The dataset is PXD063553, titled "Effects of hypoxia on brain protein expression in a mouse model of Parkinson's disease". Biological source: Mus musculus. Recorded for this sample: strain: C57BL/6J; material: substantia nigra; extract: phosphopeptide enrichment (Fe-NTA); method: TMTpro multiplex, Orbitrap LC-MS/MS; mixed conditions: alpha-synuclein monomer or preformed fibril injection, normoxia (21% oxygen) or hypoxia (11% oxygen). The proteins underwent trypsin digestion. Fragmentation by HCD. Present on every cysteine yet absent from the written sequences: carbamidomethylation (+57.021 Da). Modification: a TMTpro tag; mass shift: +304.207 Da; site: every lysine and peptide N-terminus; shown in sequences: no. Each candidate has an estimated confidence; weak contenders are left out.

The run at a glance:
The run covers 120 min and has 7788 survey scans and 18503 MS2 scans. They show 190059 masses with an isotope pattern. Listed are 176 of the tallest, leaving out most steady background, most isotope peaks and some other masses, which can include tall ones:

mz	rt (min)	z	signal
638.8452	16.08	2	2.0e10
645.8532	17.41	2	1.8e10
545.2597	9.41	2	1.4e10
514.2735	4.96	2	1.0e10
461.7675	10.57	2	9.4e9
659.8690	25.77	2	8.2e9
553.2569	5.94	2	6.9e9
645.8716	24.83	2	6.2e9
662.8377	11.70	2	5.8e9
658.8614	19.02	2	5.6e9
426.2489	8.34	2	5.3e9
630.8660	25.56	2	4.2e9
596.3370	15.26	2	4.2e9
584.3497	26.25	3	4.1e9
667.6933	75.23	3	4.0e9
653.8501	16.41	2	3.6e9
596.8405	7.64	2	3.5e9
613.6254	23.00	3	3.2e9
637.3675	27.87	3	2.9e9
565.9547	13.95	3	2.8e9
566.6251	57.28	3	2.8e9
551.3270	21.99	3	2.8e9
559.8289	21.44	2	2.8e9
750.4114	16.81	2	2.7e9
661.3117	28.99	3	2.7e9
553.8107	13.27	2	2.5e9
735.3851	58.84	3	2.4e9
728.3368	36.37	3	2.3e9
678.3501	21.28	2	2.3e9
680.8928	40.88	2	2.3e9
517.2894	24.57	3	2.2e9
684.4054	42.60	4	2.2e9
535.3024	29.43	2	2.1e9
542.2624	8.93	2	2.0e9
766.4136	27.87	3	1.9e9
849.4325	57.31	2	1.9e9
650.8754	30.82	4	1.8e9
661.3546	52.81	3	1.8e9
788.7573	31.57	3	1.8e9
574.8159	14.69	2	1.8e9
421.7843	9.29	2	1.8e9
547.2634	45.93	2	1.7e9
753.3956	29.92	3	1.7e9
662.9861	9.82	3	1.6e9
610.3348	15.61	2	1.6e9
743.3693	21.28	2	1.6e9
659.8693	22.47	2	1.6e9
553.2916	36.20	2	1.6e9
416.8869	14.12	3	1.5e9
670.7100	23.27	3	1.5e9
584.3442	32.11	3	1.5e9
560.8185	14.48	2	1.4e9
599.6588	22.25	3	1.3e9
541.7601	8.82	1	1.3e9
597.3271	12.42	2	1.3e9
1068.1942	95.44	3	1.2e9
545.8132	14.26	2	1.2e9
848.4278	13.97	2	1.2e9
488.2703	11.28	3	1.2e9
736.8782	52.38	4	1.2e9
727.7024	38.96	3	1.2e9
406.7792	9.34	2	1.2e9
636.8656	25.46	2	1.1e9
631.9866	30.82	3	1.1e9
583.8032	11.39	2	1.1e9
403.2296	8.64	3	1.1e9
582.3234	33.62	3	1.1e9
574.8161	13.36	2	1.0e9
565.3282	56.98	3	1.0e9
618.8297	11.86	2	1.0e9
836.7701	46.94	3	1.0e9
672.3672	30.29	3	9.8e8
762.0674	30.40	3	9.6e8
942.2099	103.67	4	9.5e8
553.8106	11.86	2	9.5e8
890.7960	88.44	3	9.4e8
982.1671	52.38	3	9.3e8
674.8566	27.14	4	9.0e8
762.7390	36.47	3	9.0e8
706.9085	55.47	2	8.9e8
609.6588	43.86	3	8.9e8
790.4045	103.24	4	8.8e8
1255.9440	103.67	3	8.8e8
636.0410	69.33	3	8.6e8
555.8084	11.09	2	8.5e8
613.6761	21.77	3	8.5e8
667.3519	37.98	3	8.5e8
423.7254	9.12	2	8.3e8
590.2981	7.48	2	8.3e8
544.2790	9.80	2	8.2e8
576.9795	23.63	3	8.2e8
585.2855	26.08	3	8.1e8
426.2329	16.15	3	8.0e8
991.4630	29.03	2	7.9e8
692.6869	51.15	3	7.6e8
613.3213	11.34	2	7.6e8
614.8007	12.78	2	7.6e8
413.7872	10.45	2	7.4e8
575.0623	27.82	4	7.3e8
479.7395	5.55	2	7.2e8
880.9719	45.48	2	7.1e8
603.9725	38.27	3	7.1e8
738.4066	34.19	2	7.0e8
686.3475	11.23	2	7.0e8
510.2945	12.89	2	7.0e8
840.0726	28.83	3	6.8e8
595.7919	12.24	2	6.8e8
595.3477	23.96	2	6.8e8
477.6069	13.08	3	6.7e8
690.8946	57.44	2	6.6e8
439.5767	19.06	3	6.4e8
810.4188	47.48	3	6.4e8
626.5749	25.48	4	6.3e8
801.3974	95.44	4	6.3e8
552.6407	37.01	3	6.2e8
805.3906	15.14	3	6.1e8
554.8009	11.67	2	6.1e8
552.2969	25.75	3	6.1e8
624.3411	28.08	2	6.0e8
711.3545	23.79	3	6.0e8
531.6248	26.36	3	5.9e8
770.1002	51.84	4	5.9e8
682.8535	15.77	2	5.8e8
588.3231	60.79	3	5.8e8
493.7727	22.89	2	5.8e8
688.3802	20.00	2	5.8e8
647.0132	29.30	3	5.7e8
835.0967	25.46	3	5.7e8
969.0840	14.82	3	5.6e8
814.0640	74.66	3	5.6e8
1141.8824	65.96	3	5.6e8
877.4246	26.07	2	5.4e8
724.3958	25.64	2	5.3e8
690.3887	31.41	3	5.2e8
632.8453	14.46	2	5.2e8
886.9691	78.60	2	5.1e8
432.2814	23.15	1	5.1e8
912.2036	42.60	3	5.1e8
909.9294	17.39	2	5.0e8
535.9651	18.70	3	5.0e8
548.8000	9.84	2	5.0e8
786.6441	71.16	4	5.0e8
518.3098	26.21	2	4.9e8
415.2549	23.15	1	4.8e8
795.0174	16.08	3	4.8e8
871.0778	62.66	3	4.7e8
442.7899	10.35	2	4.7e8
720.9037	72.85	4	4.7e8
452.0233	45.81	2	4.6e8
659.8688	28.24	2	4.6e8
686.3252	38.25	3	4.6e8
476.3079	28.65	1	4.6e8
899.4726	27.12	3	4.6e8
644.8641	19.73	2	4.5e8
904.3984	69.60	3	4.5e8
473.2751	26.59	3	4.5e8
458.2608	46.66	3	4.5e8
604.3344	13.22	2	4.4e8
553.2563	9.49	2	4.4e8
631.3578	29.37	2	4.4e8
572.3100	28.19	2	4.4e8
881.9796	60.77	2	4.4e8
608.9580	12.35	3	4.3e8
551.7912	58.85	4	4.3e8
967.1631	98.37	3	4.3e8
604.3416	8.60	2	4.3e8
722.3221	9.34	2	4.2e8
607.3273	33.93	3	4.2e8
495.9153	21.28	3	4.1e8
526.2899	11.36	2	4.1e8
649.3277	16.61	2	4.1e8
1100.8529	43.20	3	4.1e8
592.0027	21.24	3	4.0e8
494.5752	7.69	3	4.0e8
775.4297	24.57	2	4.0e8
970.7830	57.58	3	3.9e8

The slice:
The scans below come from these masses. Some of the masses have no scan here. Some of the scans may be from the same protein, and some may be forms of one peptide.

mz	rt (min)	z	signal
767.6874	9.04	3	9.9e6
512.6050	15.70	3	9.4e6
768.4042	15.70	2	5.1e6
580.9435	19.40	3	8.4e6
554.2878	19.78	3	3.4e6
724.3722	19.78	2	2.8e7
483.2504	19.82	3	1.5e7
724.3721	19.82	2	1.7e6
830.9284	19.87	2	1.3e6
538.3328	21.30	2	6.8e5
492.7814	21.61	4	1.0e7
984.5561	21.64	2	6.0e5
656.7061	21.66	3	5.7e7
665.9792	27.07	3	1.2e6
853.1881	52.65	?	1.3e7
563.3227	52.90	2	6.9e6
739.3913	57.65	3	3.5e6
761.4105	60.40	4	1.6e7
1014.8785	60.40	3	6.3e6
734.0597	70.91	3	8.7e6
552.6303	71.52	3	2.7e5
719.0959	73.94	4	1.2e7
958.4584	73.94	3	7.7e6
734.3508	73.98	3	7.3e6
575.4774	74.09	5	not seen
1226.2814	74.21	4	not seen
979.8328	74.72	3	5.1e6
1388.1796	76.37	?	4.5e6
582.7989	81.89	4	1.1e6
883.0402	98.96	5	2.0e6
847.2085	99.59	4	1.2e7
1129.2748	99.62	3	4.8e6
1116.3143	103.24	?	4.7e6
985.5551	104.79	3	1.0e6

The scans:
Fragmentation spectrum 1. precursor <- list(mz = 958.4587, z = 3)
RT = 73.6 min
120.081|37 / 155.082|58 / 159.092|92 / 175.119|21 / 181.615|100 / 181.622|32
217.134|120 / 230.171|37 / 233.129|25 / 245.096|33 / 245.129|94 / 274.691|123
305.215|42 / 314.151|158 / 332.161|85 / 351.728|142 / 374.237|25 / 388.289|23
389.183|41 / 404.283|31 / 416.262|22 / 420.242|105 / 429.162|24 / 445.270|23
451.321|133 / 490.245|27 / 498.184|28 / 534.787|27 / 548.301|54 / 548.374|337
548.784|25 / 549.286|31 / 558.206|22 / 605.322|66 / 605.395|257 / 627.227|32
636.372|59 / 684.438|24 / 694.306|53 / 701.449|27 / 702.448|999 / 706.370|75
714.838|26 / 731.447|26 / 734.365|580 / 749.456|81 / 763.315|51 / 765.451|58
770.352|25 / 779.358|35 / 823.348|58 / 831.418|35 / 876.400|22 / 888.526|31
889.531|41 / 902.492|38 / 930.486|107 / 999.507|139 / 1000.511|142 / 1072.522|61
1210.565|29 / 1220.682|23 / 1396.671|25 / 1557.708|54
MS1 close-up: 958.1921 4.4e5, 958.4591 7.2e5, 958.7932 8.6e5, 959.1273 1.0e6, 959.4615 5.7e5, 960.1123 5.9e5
Assignments:
451.321 → y(1)
548.374 → y(2)
274.691 → y(2)++
605.395 → y(3)
702.448 → y(4)
351.728 → y(4)++
888.526 → y(5)
420.242 → b(1)
548.301 → b(2)
605.322 → b(3)
734.365 → b(4)
831.418 → b(5)
930.486 → b(6)
684.438 → y(4)-H2O
999.507 → b(7)-H3PO4
706.370 → a(4)
902.492 → a(6)
155.082 → int(PG)
217.134 → int(PF-CO)
245.129 → int(PF)
314.151 → int(PFS-H2O)
332.161 → int(PFS)
429.162 → int(PSED)
558.206 → int(PSEDE)
120.081 → immonium F
159.092 → immonium W
305.215 → intact tag
1000.511 → b(7)-H3PO4 13C
Possible peptides: {"DQGEPVS[Phospho]PSEDEPFSWPGPK": "98%"}

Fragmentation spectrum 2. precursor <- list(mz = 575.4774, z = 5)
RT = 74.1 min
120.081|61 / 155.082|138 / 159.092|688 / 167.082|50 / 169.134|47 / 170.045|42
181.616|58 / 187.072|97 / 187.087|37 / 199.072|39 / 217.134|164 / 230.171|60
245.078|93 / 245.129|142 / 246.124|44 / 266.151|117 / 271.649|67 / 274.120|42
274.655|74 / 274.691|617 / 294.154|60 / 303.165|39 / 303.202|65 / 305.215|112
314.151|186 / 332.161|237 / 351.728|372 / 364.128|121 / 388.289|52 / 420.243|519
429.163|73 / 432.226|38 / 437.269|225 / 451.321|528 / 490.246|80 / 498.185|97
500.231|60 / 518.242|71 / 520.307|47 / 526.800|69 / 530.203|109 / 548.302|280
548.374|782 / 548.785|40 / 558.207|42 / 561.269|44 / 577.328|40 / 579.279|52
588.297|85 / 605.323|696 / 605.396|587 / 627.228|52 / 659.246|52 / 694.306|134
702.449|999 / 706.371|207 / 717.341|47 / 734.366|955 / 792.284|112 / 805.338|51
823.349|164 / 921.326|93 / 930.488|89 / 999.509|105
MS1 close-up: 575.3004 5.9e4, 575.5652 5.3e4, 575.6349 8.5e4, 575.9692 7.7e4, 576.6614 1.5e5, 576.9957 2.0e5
The same neutral mass as scan 1, at another charge and at about the same time. Recurring here: that scan's b(4), b(6), y(1), y(2), y(2)++, y(3), y(4) and y(4)++.
Assignments:
451.321 → y(1)
548.374 → y(2)
274.691 → y(2)++
605.396 → y(3)
303.202 → y(3)++
702.449 → y(4)
351.728 → y(4)++
420.243 → b(1)
548.302 → b(2)
605.323 → b(3)
734.366 → b(4)
930.488 → b(6)
588.297 → b(3)-NH3
717.341 → b(4)-NH3
999.509 → b(7)-H3PO4
520.307 → a(2)
577.328 → a(3)
706.371 → a(4)
155.082 → int(PG)
187.072 → int(GE)
217.134 → int(PF-CO)
245.078 → int(ED)
245.129 → int(PF)
246.124 → int(SW-CO)
274.120 → int(SW)
314.151 → int(PFS-H2O)
332.161 → int(PFS)
364.128 → int(PVS[Phospho])
429.163 → int(PSED)
518.242 → int(PFSW)
558.207 → int(PSEDE)
120.081 → immonium F
159.092 → immonium W
305.215 → intact tag
Possible peptides: {"DQGEPVS[Phospho]PSEDEPFSWPGPK": "95%"}

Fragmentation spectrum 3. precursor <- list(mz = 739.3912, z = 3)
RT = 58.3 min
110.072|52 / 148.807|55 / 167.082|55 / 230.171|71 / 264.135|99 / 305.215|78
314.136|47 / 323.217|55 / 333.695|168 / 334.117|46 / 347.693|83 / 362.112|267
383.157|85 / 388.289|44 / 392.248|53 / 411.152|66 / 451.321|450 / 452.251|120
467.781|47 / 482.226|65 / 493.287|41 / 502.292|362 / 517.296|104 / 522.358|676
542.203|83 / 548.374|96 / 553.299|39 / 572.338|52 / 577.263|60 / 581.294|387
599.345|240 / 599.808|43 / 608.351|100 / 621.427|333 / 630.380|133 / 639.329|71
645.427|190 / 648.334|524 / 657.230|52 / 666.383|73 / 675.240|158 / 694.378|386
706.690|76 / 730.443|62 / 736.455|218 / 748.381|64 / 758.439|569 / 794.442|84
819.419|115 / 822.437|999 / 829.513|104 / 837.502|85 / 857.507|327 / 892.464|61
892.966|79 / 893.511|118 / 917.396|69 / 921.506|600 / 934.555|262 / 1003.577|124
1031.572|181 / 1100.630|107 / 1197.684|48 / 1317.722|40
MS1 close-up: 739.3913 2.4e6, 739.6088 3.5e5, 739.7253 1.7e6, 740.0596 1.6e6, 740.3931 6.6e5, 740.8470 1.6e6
Assignments:
451.321 → y(1)
522.358 → y(2)
621.427 → y(3)
736.455 → y(4)
837.502 → y(5)
934.555 → y(6)
467.781 → y(6)++
599.808 → y(8)++
648.334 → y(9)++
452.251 → b(1)
581.294 → b(2)
694.378 → b(3)
822.437 → b(4)
921.506 → b(5)
1003.577 → y(7)-H3PO4
502.292 → y(7)-H3PO4++
1100.630 → y(8)-H3PO4
1197.684 → y(9)-H3PO4
599.345 → y(9)-H3PO4++
639.329 → y(9)-H2O++
517.296 → b(2)-CH4SO
630.380 → b(3)-CH4SO
758.439 → b(4)-CH4SO
857.507 → b(5)-CH4SO
553.299 → a(2)
666.383 → a(3)
794.442 → a(4)
893.511 → a(5)
314.136 → int(PTD)
362.112 → int(PPS[Phospho])
675.240 → int(PPS[Phospho]PTD)
305.215 → intact tag
Possible peptides: {"M[Oxidation]EIQVPPS[Phospho]PTDVAK": "99%"}

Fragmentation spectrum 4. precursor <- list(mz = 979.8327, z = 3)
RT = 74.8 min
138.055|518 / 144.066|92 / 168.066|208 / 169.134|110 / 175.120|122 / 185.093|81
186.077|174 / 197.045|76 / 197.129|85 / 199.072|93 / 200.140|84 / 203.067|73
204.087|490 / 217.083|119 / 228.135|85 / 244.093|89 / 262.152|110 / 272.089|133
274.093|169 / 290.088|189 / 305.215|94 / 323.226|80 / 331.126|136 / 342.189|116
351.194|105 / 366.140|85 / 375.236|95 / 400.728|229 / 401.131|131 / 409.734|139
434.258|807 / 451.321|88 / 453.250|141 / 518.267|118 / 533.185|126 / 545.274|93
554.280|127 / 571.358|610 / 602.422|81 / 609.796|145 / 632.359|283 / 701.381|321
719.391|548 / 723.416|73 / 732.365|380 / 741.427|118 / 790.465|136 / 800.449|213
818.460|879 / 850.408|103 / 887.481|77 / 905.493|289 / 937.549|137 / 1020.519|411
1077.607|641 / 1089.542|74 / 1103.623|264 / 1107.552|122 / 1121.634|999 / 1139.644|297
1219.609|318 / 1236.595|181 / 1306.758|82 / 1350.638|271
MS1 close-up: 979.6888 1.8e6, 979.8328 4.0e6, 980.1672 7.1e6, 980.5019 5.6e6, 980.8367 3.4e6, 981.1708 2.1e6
Assignments:
175.120 → y(1)
262.152 → y(2)
375.236 → y(3)
571.358 → y(5)
518.267 → y(9)++
1219.609 → y(11)
434.258 → b(1)
632.359 → b(3)
719.391 → b(4)
818.460 → b(5)
905.493 → b(6)
1020.519 → b(7)
1107.552 → b(8)
1236.595 → b(9)
1350.638 → b(10)
741.427 → y(7)-H3PO4
937.549 → y(9)-H3PO4
1121.634 → y(11)-H3PO4
701.381 → b(4)-H2O
800.449 → b(5)-H2O
887.481 → b(6)-H2O
1089.542 → b(8)-H2O
790.465 → a(5)
169.134 → int(PV-CO)
185.093 → int(PS)
197.129 → int(PV)
199.072 → int(SE-H2O)
200.140 → int(NI-CO)
203.067 → int(SD)
217.083 → int(SE)
228.135 → int(NI)
244.093 → int(EN)
331.126 → int(SEN)
305.215 → intact tag
Possible peptides: {"EPTSVSDSENIAAIPSPVTS[Phospho]PVLSR": "90%", "EPTSVSDSENIAAIPSPVT[Phospho]SPVLSR": "10%"}

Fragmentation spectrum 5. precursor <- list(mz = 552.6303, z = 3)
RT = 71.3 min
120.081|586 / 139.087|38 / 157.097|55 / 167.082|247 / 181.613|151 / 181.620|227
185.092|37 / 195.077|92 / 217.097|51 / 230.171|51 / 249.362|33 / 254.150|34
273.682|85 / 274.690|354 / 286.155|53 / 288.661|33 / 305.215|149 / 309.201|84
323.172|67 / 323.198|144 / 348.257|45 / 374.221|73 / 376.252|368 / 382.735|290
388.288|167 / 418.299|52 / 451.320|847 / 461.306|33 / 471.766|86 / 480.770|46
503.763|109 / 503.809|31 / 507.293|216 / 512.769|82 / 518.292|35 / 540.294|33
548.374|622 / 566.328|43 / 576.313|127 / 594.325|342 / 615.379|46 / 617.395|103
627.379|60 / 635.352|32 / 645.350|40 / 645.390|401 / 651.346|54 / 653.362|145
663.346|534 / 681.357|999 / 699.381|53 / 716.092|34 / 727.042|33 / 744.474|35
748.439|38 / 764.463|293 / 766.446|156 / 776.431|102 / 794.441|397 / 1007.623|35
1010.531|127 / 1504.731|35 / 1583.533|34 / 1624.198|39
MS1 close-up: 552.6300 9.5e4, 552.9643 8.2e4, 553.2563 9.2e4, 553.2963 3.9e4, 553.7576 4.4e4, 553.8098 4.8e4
Assignments:
451.320 → y(1)
548.374 → y(2)
274.690 → y(2)++
376.252 → b(1)
507.293 → b(2)
594.325 → b(3)
681.357 → b(4)
794.441 → b(5)
617.395 → y(3)-H3PO4
309.201 → y(3)-H3PO4++
764.463 → y(4)-H3PO4
382.735 → y(4)-H3PO4++
576.313 → b(3)-H2O
663.346 → b(4)-H2O
776.431 → b(5)-H2O
1010.531 → b(7)-H3PO4
348.257 → a(1)
566.328 → a(3)
653.362 → a(4)
766.446 → a(5)
120.081 → immonium F
305.215 → intact tag
Possible peptides: {"AMSSLFS[Phospho]PK": "99%"}

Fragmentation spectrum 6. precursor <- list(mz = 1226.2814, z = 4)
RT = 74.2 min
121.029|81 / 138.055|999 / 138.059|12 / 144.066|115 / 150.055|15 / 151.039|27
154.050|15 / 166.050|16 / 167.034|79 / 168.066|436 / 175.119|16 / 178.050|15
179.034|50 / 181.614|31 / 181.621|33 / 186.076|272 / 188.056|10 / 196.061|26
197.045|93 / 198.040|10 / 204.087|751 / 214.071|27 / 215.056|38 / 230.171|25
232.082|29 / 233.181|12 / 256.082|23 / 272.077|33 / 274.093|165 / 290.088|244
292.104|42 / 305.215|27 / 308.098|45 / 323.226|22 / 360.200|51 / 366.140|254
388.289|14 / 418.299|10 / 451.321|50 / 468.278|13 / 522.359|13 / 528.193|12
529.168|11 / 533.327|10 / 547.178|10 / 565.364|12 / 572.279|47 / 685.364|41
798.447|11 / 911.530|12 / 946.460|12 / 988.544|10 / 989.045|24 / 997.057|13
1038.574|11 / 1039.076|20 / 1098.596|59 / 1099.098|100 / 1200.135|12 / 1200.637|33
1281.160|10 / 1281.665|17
Assignments:
175.119 → y(1)
360.200 → y(3)
572.279 → y(5)
685.364 → y(6)
798.447 → y(7)
911.530 → y(8)
468.278 → b(1)
138.055 → oxonium HexNAc fragment
144.066 → oxonium HexNAc fragment
168.066 → oxonium HexNAc-2H2O
186.076 → oxonium HexNAc-H2O
204.087 → oxonium HexNAc
290.088 → oxonium NeuGc-H2O
308.098 → oxonium NeuGc
366.140 → oxonium HexHexNAc
528.193 → oxonium Hex2HexNAc
997.057 → Y0++
1098.596 → Y1++
1200.135 → Y2++
1281.160 → Y3++
305.215 → intact tag
1099.098 → Y1++ 13C
1200.637 → Y2++ 13C
1281.665 → Y3++ 13C
Possible peptides: {"YTGNASALLILPDQGR carrying about 2909 Da of N-glycan of unsettled composition": "90%"}

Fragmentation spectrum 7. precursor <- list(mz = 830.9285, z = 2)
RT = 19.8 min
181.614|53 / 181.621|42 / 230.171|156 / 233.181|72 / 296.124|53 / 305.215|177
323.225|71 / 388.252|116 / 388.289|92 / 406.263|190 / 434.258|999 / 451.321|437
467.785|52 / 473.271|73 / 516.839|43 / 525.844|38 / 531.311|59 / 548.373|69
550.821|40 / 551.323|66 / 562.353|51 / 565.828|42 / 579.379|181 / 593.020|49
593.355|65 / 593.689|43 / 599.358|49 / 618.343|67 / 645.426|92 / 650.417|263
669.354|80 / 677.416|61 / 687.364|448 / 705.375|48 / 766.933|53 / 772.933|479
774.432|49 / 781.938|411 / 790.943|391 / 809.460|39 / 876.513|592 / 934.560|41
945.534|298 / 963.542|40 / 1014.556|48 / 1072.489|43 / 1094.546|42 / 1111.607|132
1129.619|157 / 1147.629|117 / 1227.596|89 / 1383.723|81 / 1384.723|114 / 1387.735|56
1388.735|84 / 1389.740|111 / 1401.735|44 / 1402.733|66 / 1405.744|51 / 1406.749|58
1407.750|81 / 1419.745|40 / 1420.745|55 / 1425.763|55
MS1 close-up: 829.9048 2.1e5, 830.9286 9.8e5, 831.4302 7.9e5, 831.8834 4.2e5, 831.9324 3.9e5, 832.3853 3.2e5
Assignments:
451.321 → y(1)
579.379 → y(2)
650.417 → y(3)
876.513 → y(5)
1227.596 → y(8)
434.258 → b(1)
531.311 → b(2)
618.343 → b(3)
562.353 → y(2)-NH3
945.534 → y(6)-H3PO4
473.271 → y(6)-H3PO4++
1129.619 → y(8)-H3PO4
687.364 → b(4)-H3PO4
406.263 → a(1)
781.938 → prec-H3PO4++
305.215 → intact tag
Possible peptides: {"EPSS[Phospho]PEAQK": "98%"}

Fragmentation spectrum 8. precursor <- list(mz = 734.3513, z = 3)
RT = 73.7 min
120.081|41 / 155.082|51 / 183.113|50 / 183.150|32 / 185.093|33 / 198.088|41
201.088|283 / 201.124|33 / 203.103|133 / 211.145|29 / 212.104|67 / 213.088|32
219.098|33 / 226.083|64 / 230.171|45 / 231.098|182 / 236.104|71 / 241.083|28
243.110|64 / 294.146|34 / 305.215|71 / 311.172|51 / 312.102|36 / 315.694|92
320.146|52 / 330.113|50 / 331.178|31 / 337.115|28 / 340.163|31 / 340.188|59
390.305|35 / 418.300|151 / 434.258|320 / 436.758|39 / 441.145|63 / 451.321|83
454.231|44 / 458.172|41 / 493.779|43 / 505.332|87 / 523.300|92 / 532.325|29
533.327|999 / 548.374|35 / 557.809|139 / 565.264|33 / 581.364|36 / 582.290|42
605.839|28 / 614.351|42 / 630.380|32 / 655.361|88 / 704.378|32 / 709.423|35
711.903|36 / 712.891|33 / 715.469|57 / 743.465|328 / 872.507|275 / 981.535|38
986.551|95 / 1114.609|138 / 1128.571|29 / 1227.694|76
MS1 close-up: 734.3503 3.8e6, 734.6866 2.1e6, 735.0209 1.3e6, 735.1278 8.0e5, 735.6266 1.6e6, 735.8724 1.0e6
Assignments:
219.098 → y(2)
320.146 → y(3)
434.258 → b(1)
533.327 → b(2)
630.380 → b(3)
743.465 → b(4)
872.507 → b(5)
986.551 → b(6)
1114.609 → b(7)
1227.694 → b(8)
201.088 → y(2)-H2O
505.332 → a(2)
715.469 → a(4)
183.113 → int(VT-H2O)
183.150 → int(PL-CO)
201.124 → int(VT)
203.103 → int(TE-CO)
211.145 → int(PL)
213.088 → int(TE-H2O)
231.098 → int(TE)
243.110 → int(NQ)
340.188 → int(PLE)
454.231 → int(PLEN)
582.290 → int(PLENQ)
305.215 → intact tag
Possible peptides: {"EVPLENQLQS[Phospho]MEVTEA": "99%"}

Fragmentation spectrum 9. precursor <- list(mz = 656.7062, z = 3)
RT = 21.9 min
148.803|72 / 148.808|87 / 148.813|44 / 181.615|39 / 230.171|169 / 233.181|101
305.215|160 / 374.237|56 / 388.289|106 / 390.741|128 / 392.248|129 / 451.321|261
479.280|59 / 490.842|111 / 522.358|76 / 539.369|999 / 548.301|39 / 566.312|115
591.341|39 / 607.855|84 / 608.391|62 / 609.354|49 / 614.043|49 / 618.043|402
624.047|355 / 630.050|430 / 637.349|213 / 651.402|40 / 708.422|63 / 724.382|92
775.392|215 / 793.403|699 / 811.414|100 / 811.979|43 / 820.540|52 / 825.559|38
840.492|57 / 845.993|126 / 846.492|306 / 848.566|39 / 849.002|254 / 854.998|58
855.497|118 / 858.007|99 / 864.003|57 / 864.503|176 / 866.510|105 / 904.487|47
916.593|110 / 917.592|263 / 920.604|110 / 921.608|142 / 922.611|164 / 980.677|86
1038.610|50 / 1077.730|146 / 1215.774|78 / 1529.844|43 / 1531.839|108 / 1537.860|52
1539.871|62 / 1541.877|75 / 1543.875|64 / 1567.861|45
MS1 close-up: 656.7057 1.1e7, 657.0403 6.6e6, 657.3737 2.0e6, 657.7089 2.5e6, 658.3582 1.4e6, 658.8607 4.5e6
Assignments:
451.321 → y(1)
980.677 → y(3)
490.842 → y(3)++
1077.730 → y(4)
539.369 → y(4)++
392.248 → b(1)
479.280 → b(2)
566.312 → b(3)
637.349 → b(4)
724.382 → b(5)
548.301 → b(3)-H2O
793.403 → b(6)-H3PO4
609.354 → a(4)
624.047 → prec-H3PO4+++
305.215 → intact tag
Possible peptides: {"SSSASS[Phospho]PPKK": "98%"}

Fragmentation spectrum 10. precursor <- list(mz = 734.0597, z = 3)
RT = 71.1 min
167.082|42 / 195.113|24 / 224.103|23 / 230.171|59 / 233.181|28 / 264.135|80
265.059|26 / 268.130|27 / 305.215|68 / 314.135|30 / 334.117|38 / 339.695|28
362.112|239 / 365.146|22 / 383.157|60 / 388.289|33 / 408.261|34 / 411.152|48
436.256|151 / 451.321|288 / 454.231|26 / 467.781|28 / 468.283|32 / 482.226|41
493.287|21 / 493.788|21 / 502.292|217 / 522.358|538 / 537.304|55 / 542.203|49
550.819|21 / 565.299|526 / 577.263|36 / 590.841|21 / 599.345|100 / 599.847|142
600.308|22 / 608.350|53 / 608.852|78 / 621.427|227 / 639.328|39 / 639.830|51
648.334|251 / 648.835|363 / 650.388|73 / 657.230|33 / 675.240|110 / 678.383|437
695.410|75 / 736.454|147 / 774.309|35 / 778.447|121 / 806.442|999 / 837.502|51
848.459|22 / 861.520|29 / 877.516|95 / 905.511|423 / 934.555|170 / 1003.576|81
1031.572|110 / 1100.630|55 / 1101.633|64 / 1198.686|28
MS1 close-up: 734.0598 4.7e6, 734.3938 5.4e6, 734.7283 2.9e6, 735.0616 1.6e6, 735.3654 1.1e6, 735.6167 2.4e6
Relative to scan 3, the neutral mass is about 15.99 Da lighter. Recurring here: that scan's y(1), y(2), y(3), y(4), y(5), y(6), y(6)++ and y(9)++. Shifted by that mass: that scan's b(1) to 436.256, b(2) to 565.299, b(3) to 678.383, b(4) to 806.442, b(5) to 905.511.
Assignments:
451.321 → y(1)
522.358 → y(2)
621.427 → y(3)
736.454 → y(4)
837.502 → y(5)
934.555 → y(6)
467.781 → y(6)++
648.334 → y(9)++
436.256 → b(1)
565.299 → b(2)
678.383 → b(3)
806.442 → b(4)
905.511 → b(5)
1003.576 → y(7)-H3PO4
502.292 → y(7)-H3PO4++
1100.630 → y(8)-H3PO4
550.819 → y(8)-H3PO4++
599.345 → y(9)-H3PO4++
639.328 → y(9)-H2O++
408.261 → a(1)
537.304 → a(2)
650.388 → a(3)
778.447 → a(4)
877.516 → a(5)
195.113 → int(PP)
265.059 → int(PS[Phospho])
314.135 → int(PTD)
362.112 → int(PPS[Phospho])
675.240 → int(PPS[Phospho]PTD)
305.215 → intact tag
468.283 → y(6)++ 13C
599.847 → y(9)-H3PO4++ 13C
639.830 → y(9)-H2O++ 13C
648.835 → y(9)++ 13C
1101.633 → y(8)-H3PO4 13C
Possible peptides: {"MEIQVPPS[Phospho]PTDVAK": "99%"}

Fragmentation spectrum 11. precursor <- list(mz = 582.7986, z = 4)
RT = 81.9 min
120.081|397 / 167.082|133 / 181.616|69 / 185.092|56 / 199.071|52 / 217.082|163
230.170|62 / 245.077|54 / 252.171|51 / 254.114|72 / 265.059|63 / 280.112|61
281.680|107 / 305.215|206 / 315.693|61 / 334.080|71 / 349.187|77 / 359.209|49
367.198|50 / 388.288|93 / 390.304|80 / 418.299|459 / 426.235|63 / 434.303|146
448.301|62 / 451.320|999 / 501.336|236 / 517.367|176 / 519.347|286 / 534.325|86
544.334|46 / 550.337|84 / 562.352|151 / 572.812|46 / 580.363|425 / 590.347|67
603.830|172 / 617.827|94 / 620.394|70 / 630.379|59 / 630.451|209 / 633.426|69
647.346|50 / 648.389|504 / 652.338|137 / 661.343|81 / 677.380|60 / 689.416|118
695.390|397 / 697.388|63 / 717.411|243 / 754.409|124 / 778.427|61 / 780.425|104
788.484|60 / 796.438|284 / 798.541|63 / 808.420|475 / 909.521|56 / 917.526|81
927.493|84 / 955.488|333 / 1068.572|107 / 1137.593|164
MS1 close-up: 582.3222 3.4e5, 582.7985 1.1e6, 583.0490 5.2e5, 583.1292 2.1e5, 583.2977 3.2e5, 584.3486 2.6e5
Assignments:
451.320 → y(1)
580.363 → y(2)
695.390 → y(3)
796.438 → y(4)
909.521 → y(5)
418.299 → b(1)
519.347 → b(2)
648.389 → b(3)
808.420 → b(4)
955.488 → b(5)
1068.572 → b(6)
562.352 → y(2)-H2O
281.680 → y(2)-H2O++
677.380 → y(3)-H2O
778.427 → y(4)-H2O
501.336 → b(2)-H2O
630.379 → b(3)-H2O
1137.593 → b(7)-H3PO4
390.304 → a(1)
620.394 → a(3)
780.425 → a(4)
927.493 → a(5)
167.082 → int(PS-H2O)
185.092 → int(PS)
199.071 → int(TD-H2O)
217.082 → int(TD)
245.077 → int(DE)
265.059 → int(S[Phospho]P)
120.081 → immonium F
305.215 → intact tag
Possible peptides: {"LTECFLS[Phospho]PSLTDEK": "95%"}

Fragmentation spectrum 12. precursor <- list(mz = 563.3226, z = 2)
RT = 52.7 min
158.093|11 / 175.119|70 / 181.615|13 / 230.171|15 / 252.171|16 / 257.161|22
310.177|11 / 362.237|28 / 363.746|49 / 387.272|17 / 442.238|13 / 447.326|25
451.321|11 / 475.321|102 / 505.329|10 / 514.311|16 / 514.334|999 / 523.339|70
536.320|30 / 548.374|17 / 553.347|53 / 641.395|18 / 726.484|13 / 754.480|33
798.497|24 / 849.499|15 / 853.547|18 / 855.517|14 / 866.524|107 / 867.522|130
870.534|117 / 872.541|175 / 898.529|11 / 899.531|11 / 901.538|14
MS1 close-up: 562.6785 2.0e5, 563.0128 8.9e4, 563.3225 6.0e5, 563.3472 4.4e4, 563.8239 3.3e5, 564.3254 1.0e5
Assignments:
175.119 → y(1)
387.272 → y(3)
362.237 → b(1)
475.321 → b(2)
158.093 → y(1)-NH3
257.161 → y(2)-NH3
553.347 → y(5)-H3PO4
641.395 → b(4)-H3PO4
754.480 → b(5)-H3PO4
853.547 → b(6)-H3PO4
447.326 → a(2)
514.334 → prec-H3PO4++
Possible peptides: {"GIPS[Phospho]IVR": "75%"}

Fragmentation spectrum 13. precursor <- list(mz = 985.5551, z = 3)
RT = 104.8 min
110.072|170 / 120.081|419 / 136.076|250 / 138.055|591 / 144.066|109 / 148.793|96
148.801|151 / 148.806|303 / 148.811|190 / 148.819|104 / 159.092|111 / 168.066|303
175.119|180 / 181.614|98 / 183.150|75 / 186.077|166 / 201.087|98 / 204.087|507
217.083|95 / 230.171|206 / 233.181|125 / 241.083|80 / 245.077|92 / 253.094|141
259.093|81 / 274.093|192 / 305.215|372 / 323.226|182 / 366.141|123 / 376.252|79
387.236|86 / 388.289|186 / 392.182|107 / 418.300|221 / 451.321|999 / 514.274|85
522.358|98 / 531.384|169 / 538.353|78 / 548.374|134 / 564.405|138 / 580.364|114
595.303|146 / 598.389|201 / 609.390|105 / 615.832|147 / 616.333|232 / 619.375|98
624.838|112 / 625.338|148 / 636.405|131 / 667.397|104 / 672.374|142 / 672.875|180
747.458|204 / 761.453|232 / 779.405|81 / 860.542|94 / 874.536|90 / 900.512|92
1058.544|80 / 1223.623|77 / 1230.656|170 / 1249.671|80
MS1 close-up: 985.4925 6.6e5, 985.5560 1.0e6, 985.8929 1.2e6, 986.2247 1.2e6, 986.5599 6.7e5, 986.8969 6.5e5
Assignments:
451.321 → y(1)
598.389 → y(2)
761.453 → y(3)
874.536 → y(4)
418.300 → b(1)
531.384 → b(2)
747.458 → b(4)
860.542 → b(5)
1230.656 → b(9)-H2O
120.081 → immonium F
136.076 → immonium Y
305.215 → intact tag
Possible peptides: {"LISELDDGTLMVLVNYIYFK": "90%"}

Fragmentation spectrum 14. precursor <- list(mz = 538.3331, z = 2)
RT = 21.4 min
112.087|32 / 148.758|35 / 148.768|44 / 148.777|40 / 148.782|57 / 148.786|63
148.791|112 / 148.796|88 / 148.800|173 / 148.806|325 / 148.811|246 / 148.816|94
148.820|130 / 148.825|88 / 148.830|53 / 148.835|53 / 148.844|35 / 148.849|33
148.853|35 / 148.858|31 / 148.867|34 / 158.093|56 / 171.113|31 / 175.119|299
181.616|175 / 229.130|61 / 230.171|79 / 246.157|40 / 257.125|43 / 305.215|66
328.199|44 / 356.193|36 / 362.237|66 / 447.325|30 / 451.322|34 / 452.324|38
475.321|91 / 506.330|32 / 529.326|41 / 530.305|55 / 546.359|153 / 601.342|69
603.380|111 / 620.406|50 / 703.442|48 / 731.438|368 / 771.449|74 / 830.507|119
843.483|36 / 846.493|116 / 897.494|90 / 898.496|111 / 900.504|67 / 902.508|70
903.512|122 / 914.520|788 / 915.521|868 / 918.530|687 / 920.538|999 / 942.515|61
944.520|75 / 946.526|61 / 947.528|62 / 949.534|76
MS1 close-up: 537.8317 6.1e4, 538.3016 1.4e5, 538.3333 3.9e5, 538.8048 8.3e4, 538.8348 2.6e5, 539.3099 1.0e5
Assignments:
175.119 → y(1)
246.157 → y(2)
530.305 → y(5)
601.342 → y(6)
362.237 → b(1)
475.321 → b(2)
546.359 → b(3)
603.380 → b(4)
731.438 → b(5)
830.507 → b(6)
158.093 → y(1)-NH3
229.130 → y(2)-NH3
328.199 → y(3)-NH3
447.325 → a(2)
703.442 → a(5)
529.326 → prec-H2O++
112.087 → immonium R-NH3
305.215 → intact tag
Possible peptides: {"GIAGQVAR": "99%"}

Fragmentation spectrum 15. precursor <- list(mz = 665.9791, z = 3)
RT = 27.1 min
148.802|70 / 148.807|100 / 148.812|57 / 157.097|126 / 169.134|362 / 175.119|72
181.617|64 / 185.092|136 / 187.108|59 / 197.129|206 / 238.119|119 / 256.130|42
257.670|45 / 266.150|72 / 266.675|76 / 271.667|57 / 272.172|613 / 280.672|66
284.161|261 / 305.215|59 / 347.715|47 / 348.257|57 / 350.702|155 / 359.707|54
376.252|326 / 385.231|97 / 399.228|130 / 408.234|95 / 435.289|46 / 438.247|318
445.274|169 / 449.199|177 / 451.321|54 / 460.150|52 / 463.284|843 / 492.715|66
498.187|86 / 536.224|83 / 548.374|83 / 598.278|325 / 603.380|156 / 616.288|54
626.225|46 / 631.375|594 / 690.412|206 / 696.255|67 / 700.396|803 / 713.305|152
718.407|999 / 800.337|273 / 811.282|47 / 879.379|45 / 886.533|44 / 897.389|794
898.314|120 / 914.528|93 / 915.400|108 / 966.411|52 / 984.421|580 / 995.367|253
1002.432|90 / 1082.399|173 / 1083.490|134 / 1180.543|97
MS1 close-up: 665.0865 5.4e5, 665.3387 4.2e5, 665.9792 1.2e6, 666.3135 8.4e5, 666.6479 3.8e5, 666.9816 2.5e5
Assignments:
175.119 → y(1)
272.172 → y(2)
536.224 → y(4)
696.255 → y(5)
811.282 → y(6)
898.314 → y(7)
995.367 → y(8)
498.187 → y(8)++
1082.399 → y(9)
376.252 → b(1)
463.284 → b(2)
631.375 → b(4)
718.407 → b(5)
914.528 → b(7)
438.247 → y(4)-H3PO4
598.278 → y(5)-H3PO4
713.305 → y(6)-H3PO4
800.337 → y(7)-H3PO4
897.389 → y(8)-H3PO4
449.199 → y(8)-H3PO4++
984.421 → y(9)-H3PO4
492.715 → y(9)-H3PO4++
1083.490 → y(10)-H3PO4
1180.543 → y(11)-H3PO4
445.274 → b(2)-H2O
700.396 → b(5)-H2O
348.257 → a(1)
435.289 → a(2)
603.380 → a(4)
690.412 → a(5)
886.533 → a(7)
157.097 → int(SP-CO)
169.134 → int(PV-CO)
185.092 → int(SP)
187.108 → int(VS)
197.129 → int(PV)
238.119 → int(SPA-H2O)
256.130 → int(SPA)
266.150 → int(SPV-H2O)
284.161 → int(SPV)
460.150 → int(PSDC)
305.215 → intact tag
Possible peptides: {"ASPASPVSPSDCPS[Phospho]PR": "99%"}

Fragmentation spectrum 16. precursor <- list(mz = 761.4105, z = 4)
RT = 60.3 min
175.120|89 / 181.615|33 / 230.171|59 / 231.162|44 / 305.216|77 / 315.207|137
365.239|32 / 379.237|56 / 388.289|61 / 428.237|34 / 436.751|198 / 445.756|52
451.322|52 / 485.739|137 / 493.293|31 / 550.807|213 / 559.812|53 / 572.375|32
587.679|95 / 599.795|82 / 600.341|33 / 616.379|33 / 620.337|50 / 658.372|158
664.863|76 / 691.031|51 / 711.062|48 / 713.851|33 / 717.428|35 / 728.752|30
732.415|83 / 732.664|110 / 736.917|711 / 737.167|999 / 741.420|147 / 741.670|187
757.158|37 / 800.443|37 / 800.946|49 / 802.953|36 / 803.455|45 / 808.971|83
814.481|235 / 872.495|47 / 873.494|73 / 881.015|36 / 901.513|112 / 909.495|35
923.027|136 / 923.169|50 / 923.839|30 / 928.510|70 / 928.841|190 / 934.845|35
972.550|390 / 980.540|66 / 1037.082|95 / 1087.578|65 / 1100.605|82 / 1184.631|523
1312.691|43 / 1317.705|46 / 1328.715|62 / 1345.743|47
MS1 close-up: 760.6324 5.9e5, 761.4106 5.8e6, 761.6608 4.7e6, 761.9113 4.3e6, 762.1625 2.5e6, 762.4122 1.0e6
Assignments:
175.120 → y(1)
616.379 → y(5)
717.428 → y(6)
814.481 → y(7)
901.513 → y(8)
972.550 → y(9)
1087.578 → y(10)
1184.631 → y(11)
808.971 → y(12)++
873.494 → y(13)++
923.027 → y(14)++
980.540 → y(15)++
1037.082 → y(16)++
231.162 → b(1)++
485.739 → b(5)++
599.795 → b(7)++
713.851 → b(9)++
620.337 → b(10)+++
691.031 → b(12)+++
315.207 → b(3)-H3PO4++
379.237 → b(4)-H3PO4++
872.495 → b(5)-H3PO4
436.751 → b(5)-H3PO4++
493.293 → b(6)-H3PO4++
1100.605 → b(7)-H3PO4
550.807 → b(7)-H3PO4++
600.341 → b(8)-H3PO4++
1328.715 → b(9)-H3PO4
664.863 → b(9)-H3PO4++
881.015 → b(10)-H3PO4++
736.917 → prec-H3PO4++++
757.158 → prec-NH3++++
305.216 → intact tag
737.167 → prec-H3PO4++++ 13C
Possible peptides: {"RVS[Phospho]QDLDVEKPDASPTSLQLR": "99%"}

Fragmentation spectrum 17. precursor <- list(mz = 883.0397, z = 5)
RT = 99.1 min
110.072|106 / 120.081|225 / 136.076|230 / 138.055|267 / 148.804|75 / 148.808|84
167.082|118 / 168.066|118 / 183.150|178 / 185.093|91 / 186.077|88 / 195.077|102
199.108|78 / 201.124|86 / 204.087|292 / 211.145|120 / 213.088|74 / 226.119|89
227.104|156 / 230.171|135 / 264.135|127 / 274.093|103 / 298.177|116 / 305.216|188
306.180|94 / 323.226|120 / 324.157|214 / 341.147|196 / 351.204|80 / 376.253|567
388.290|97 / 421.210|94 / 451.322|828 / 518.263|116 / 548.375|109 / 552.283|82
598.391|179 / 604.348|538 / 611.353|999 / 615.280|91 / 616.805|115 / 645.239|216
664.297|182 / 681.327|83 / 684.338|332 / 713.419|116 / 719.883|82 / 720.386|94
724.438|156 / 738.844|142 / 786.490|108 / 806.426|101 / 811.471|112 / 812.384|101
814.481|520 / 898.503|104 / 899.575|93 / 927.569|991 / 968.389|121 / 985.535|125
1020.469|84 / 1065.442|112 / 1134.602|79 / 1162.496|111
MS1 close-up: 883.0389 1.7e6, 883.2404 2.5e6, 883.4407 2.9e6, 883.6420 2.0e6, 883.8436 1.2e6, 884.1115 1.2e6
Assignments:
451.322 → y(1)
611.353 → y(2)
306.180 → y(2)++
724.438 → y(3)
811.471 → y(4)
898.503 → y(5)
985.535 → y(6)
719.883 → y(10)++
376.253 → b(1)
604.348 → b(3)
814.481 → b(5)
927.569 → b(6)
786.490 → a(5)
899.575 → a(6)
167.082 → int(SP-H2O)
183.150 → int(PL-CO)
185.093 → int(SP)
199.108 → int(PE-CO)
201.124 → int(IS)
211.145 → int(PL)
213.088 → int(DP)
226.119 → int(PQ)
227.104 → int(PE)
298.177 → int(PIS)
324.157 → int(PPE)
341.147 → int(PQD)
421.210 → int(PPPE)
518.263 → int(PPPPE)
645.239 → int(PESSED)
664.297 → int(PPEPQD)
305.216 → intact tag
720.386 → y(10)++ 13C
Possible peptides: {"APMPLLPS[Phospho]PPPPEPESSEDPISPPEPQDLSSSICK": "70%", "APMPLLPSPPPPEPESSEDPIS[Phospho]PPEPQDLSSSICK": "10%"}

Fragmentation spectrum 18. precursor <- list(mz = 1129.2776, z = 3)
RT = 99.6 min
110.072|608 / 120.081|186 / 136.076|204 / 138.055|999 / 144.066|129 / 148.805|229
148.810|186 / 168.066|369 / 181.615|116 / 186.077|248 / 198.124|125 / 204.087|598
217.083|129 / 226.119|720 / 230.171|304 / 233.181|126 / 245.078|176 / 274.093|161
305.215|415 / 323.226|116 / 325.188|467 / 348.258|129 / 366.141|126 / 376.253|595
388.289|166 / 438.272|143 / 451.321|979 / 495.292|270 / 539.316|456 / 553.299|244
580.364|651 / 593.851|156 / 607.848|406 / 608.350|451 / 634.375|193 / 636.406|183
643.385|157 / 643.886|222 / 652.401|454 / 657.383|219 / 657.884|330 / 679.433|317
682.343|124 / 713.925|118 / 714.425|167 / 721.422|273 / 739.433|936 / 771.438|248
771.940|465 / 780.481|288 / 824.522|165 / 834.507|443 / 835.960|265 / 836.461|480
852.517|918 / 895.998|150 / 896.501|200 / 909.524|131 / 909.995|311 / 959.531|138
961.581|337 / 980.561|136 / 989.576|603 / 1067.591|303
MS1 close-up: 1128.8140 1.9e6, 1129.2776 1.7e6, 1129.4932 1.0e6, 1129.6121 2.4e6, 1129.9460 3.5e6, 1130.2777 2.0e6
Assignments:
451.321 → y(1)
580.364 → y(2)
679.433 → y(3)
780.481 → y(4)
909.524 → y(5)
980.561 → y(6)
1067.591 → y(7)
376.253 → b(1)
539.316 → b(2)
652.401 → b(3)
739.433 → b(4)
852.517 → b(5)
989.576 → b(6)
495.292 → b(6)++
607.848 → b(8)++
657.383 → b(9)++
713.925 → b(10)++
771.438 → b(11)++
835.960 → b(12)++
721.422 → b(4)-H2O
834.507 → b(5)-H2O
348.258 → a(1)
824.522 → a(5)
961.581 → a(6)
198.124 → int(PQ-CO)
217.083 → int(SE)
226.119 → int(PQ)
245.078 → int(DE)
325.188 → int(PQV)
438.272 → int(PQVL)
553.299 → int(PQVLD)
682.343 → int(PQVLDE)
110.072 → immonium H
120.081 → immonium F
136.076 → immonium Y
305.215 → intact tag
608.350 → b(8)++ 13C
657.884 → b(9)++ 13C
714.425 → b(10)++ 13C
836.461 → b(12)++ 13C
Possible peptides: {"AYLSLHPQVLDEFVSESVSAETVEK": "99%"}

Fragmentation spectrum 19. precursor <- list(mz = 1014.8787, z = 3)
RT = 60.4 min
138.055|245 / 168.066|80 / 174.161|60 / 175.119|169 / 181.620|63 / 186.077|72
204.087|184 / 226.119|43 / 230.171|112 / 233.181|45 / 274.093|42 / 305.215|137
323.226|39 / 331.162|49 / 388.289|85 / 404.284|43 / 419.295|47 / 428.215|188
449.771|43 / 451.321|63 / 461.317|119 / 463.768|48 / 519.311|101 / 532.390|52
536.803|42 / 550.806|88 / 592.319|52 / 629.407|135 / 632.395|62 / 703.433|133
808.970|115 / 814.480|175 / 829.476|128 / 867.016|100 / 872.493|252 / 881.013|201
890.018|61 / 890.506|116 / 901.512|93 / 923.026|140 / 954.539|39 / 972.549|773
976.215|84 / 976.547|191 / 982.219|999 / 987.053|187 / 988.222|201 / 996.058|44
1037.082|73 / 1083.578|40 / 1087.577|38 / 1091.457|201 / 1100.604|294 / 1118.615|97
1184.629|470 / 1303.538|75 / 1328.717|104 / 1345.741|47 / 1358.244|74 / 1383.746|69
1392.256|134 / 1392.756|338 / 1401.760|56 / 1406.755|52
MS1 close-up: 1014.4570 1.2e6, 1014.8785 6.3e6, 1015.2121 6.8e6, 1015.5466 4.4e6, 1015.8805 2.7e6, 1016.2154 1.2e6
Same neutral mass as scan 16, at another charge and at about the same time. Shared peaks include that scan's y(7), y(8), y(9), y(10), y(11), y(12)++, y(14)++ and y(16)++.
Assignments:
175.119 → y(1)
814.480 → y(7)
901.512 → y(8)
972.549 → y(9)
1087.577 → y(10)
1184.629 → y(11)
808.970 → y(12)++
923.026 → y(14)++
1037.082 → y(16)++
461.317 → b(1)
954.539 → y(9)-H2O
629.407 → b(3)-H3PO4
872.493 → b(5)-H3PO4
1100.604 → b(7)-H3PO4
550.806 → b(7)-H3PO4++
1328.717 → b(9)-H3PO4
881.013 → b(10)-H3PO4++
987.053 → b(12)-H3PO4++
532.390 → a(2)
982.219 → prec-H3PO4+++
305.215 → intact tag
Possible peptides: {"RVS[Phospho]QDLDVEKPDASPTSLQLR": "99%"}

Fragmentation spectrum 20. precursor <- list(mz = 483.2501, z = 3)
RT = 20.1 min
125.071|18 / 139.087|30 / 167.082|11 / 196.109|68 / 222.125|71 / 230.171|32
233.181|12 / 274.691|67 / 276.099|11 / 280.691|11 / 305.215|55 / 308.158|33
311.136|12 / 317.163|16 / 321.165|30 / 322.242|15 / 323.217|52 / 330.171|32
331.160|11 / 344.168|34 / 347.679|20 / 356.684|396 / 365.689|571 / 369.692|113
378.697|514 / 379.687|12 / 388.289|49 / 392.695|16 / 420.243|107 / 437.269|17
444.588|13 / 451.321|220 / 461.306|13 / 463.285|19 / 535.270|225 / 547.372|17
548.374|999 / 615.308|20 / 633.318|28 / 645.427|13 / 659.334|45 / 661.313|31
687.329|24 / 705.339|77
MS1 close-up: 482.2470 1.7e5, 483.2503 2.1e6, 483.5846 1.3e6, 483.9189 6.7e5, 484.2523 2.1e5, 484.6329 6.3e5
Assignments:
451.321 → y(1)
548.374 → y(2)
274.691 → y(2)++
645.427 → y(3)
323.217 → y(3)++
420.243 → b(1)
535.270 → b(2)
705.339 → b(4)-H3PO4
305.215 → intact tag
Possible peptides: {"DDTS[Phospho]PPK": "90%", "DDT[Phospho]SPPK": "10%"}

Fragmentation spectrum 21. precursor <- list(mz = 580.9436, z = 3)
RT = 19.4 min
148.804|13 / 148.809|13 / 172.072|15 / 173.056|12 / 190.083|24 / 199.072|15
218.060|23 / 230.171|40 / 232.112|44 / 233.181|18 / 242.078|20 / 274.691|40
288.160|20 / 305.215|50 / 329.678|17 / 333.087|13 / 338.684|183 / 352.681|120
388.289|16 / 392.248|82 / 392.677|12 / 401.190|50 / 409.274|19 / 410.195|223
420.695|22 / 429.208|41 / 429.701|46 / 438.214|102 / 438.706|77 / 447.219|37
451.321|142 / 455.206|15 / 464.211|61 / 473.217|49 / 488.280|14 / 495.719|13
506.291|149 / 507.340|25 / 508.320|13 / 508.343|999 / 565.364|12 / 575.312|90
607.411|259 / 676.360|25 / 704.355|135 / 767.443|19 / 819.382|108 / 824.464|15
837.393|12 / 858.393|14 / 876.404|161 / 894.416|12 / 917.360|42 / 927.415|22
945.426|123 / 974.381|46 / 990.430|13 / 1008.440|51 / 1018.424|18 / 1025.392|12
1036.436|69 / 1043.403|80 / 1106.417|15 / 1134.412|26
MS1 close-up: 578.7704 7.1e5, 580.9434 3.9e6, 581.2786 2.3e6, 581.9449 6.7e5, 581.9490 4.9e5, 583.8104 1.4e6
Assignments:
451.321 → y(1)
508.343 → y(2)
607.411 → y(3)
767.443 → y(4)
824.464 → y(5)
392.248 → b(1)
506.291 → b(2)
917.360 → b(5)
974.381 → b(6)
1134.412 → b(7)
488.280 → b(2)-H2O
575.312 → b(3)-H3PO4
704.355 → b(4)-H3PO4
819.382 → b(5)-H3PO4
876.404 → b(6)-H3PO4
1036.436 → b(7)-H3PO4
1106.417 → a(7)
173.056 → int(DG)
218.060 → int(GC)
333.087 → int(DGC)
305.215 → intact tag
Possible peptides: {"SNS[Phospho]EDGCVGK": "99%"}

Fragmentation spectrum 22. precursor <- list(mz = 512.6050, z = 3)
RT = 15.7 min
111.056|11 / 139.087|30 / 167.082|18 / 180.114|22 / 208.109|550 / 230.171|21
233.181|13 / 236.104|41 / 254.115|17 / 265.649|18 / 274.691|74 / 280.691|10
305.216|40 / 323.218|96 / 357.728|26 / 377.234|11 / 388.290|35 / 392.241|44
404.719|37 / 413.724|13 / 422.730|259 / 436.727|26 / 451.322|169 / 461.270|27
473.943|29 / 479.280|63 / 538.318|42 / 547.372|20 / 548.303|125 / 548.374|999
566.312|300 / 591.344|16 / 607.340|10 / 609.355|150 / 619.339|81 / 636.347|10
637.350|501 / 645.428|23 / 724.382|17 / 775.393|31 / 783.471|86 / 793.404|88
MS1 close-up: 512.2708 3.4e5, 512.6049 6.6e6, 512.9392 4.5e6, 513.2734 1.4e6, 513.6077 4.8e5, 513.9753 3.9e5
Against scan 9, this peptide measures about 432.30 Da lighter. Recurring here: scan 9's b(2), b(3), b(4), b(5) and y(1). Shifted by that mass, divided by the ion's charge: scan 9's y(3) to 548.374 (y(2) here), y(3)++ to 274.691 (y(2)++ here), y(4) to 645.428 (y(3) here), y(4)++ to 323.218 (y(3)++ here).
Assignments:
451.322 → y(1)
548.374 → y(2)
274.691 → y(2)++
645.428 → y(3)
323.218 → y(3)++
479.280 → b(2)
566.312 → b(3)
637.350 → b(4)
724.382 → b(5)
357.728 → y(4)-H3PO4++
461.270 → b(2)-H2O
548.303 → b(3)-H2O
619.339 → b(4)-H2O
793.404 → b(6)-H3PO4
538.318 → a(3)
609.355 → a(4)
305.216 → intact tag
Possible peptides: {"SSSASS[Phospho]PPK": "99%"}

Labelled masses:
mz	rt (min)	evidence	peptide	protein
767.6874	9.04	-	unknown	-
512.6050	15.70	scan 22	SSSASS[Phospho]PPK	Mecp2
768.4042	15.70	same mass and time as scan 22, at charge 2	SSSASS[Phospho]PPK	Mecp2
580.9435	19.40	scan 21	SNS[Phospho]EDGCVGK	Sash1
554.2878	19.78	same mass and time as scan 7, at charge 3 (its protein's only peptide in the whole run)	EPSS[Phospho]PEAQK	Fbxo41 (rests on one peptide)
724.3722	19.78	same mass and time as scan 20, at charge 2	DDTS[Phospho]PPK (site uncertain)	Arhgap21
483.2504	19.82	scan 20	DDTS[Phospho]PPK (site uncertain)	Arhgap21
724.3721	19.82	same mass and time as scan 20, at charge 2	DDTS[Phospho]PPK (site uncertain)	Arhgap21
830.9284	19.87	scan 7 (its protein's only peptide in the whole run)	EPSS[Phospho]PEAQK	Fbxo41 (rests on one peptide)
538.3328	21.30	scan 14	GIAGQVAR	Pde10a (or a close relative)
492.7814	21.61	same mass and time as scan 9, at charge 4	SSSASS[Phospho]PPKK	Mecp2
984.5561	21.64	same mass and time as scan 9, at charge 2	SSSASS[Phospho]PPKK	Mecp2
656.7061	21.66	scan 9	SSSASS[Phospho]PPKK	Mecp2
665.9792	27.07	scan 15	ASPASPVSPSDCPS[Phospho]PR	Sash1
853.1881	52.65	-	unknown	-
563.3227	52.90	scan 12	GIPS[Phospho]IVR (uncertain)	Arhgap21, if the peptide is right
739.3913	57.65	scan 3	M[Oxidation]EIQVPPS[Phospho]PTDVAK	Arhgap21
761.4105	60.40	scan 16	RVS[Phospho]QDLDVEKPDASPTSLQLR	Sash1
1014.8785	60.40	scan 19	RVS[Phospho]QDLDVEKPDASPTSLQLR	Sash1
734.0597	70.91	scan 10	MEIQVPPS[Phospho]PTDVAK	Arhgap21
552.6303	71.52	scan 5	AMSSLFS[Phospho]PK	Sars1
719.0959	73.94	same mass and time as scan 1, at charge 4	DQGEPVS[Phospho]PSEDEPFSWPGPK	Arhgap21
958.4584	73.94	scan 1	DQGEPVS[Phospho]PSEDEPFSWPGPK	Arhgap21
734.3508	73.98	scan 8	EVPLENQLQS[Phospho]MEVTEA	Sars1
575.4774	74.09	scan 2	DQGEPVS[Phospho]PSEDEPFSWPGPK	Arhgap21
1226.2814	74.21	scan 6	YTGNASALLILPDQGR plus an N-glycan near 2909 Da; its composition is open	Serpina3k
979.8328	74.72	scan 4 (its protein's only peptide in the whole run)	EPTSVSDSENIAAIPSPVTS[Phospho]PVLSR (site uncertain)	Ddhd1 (rests on one peptide)
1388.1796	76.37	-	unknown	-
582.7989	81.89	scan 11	LTECFLS[Phospho]PSLTDEK	Pde10a (or a close relative)
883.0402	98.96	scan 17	APMPLLPS[Phospho]PPPPEPESSEDPISPPEPQDLSSSICK (site uncertain)	Mecp2
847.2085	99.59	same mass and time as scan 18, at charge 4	AYLSLHPQVLDEFVSESVSAETVEK	Pde10a (or a close relative)
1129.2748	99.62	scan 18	AYLSLHPQVLDEFVSESVSAETVEK	Pde10a (or a close relative)
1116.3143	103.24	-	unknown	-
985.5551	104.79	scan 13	LISELDDGTLMVLVNYIYFK	Serpina3k

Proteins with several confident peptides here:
- Scans 1, 2, 3, 10 and 20: 3 peptides of Rho GTPase-activating protein 21 (Arhgap21, Q6DFV3). These scans cover residues 36-55, 242-255 and 1106-1112 of its 1945 residues. Scan 12 may belong here too.
- Scans 5 and 8: 2 peptides of Serine--tRNA ligase, cytoplasmic (Sars1, Q8C483). These scans cover residues 434-442 and 521-536 of its 536 residues.
- Scans 6 and 13: 2 peptides of Serine (or cysteine) peptidase inhibitor, clade A, member 3K (Serpina3k, A0A0R4J0I1). These scans cover residues 194-213 and 267-282 of its 418 residues.
- Scans 9, 17 and 22: 3 peptides of Methyl-CpG-binding protein 2 (Mecp2, Q9Z2D6). These scans cover residues 355-364 and 378-412 of its 484 residues.
- Scans 11, 14 and 18: 3 peptides of Isoform 3 of cAMP and cAMP-inhibited cGMP 3',5'-cyclic phosphodiesterase 10A (Pde10a, Q8CA95-3). These scans cover residues 15-28, 31-55 and 339-346 of its 796 residues. Each could also come from a close relative.
- Scans 15, 16, 19 and 21: 3 peptides of SAM and SH3 domain-containing protein 1 (Sash1, P59808). These scans cover residues 81-101, 128-137 and 1007-1022 of its 1230 residues.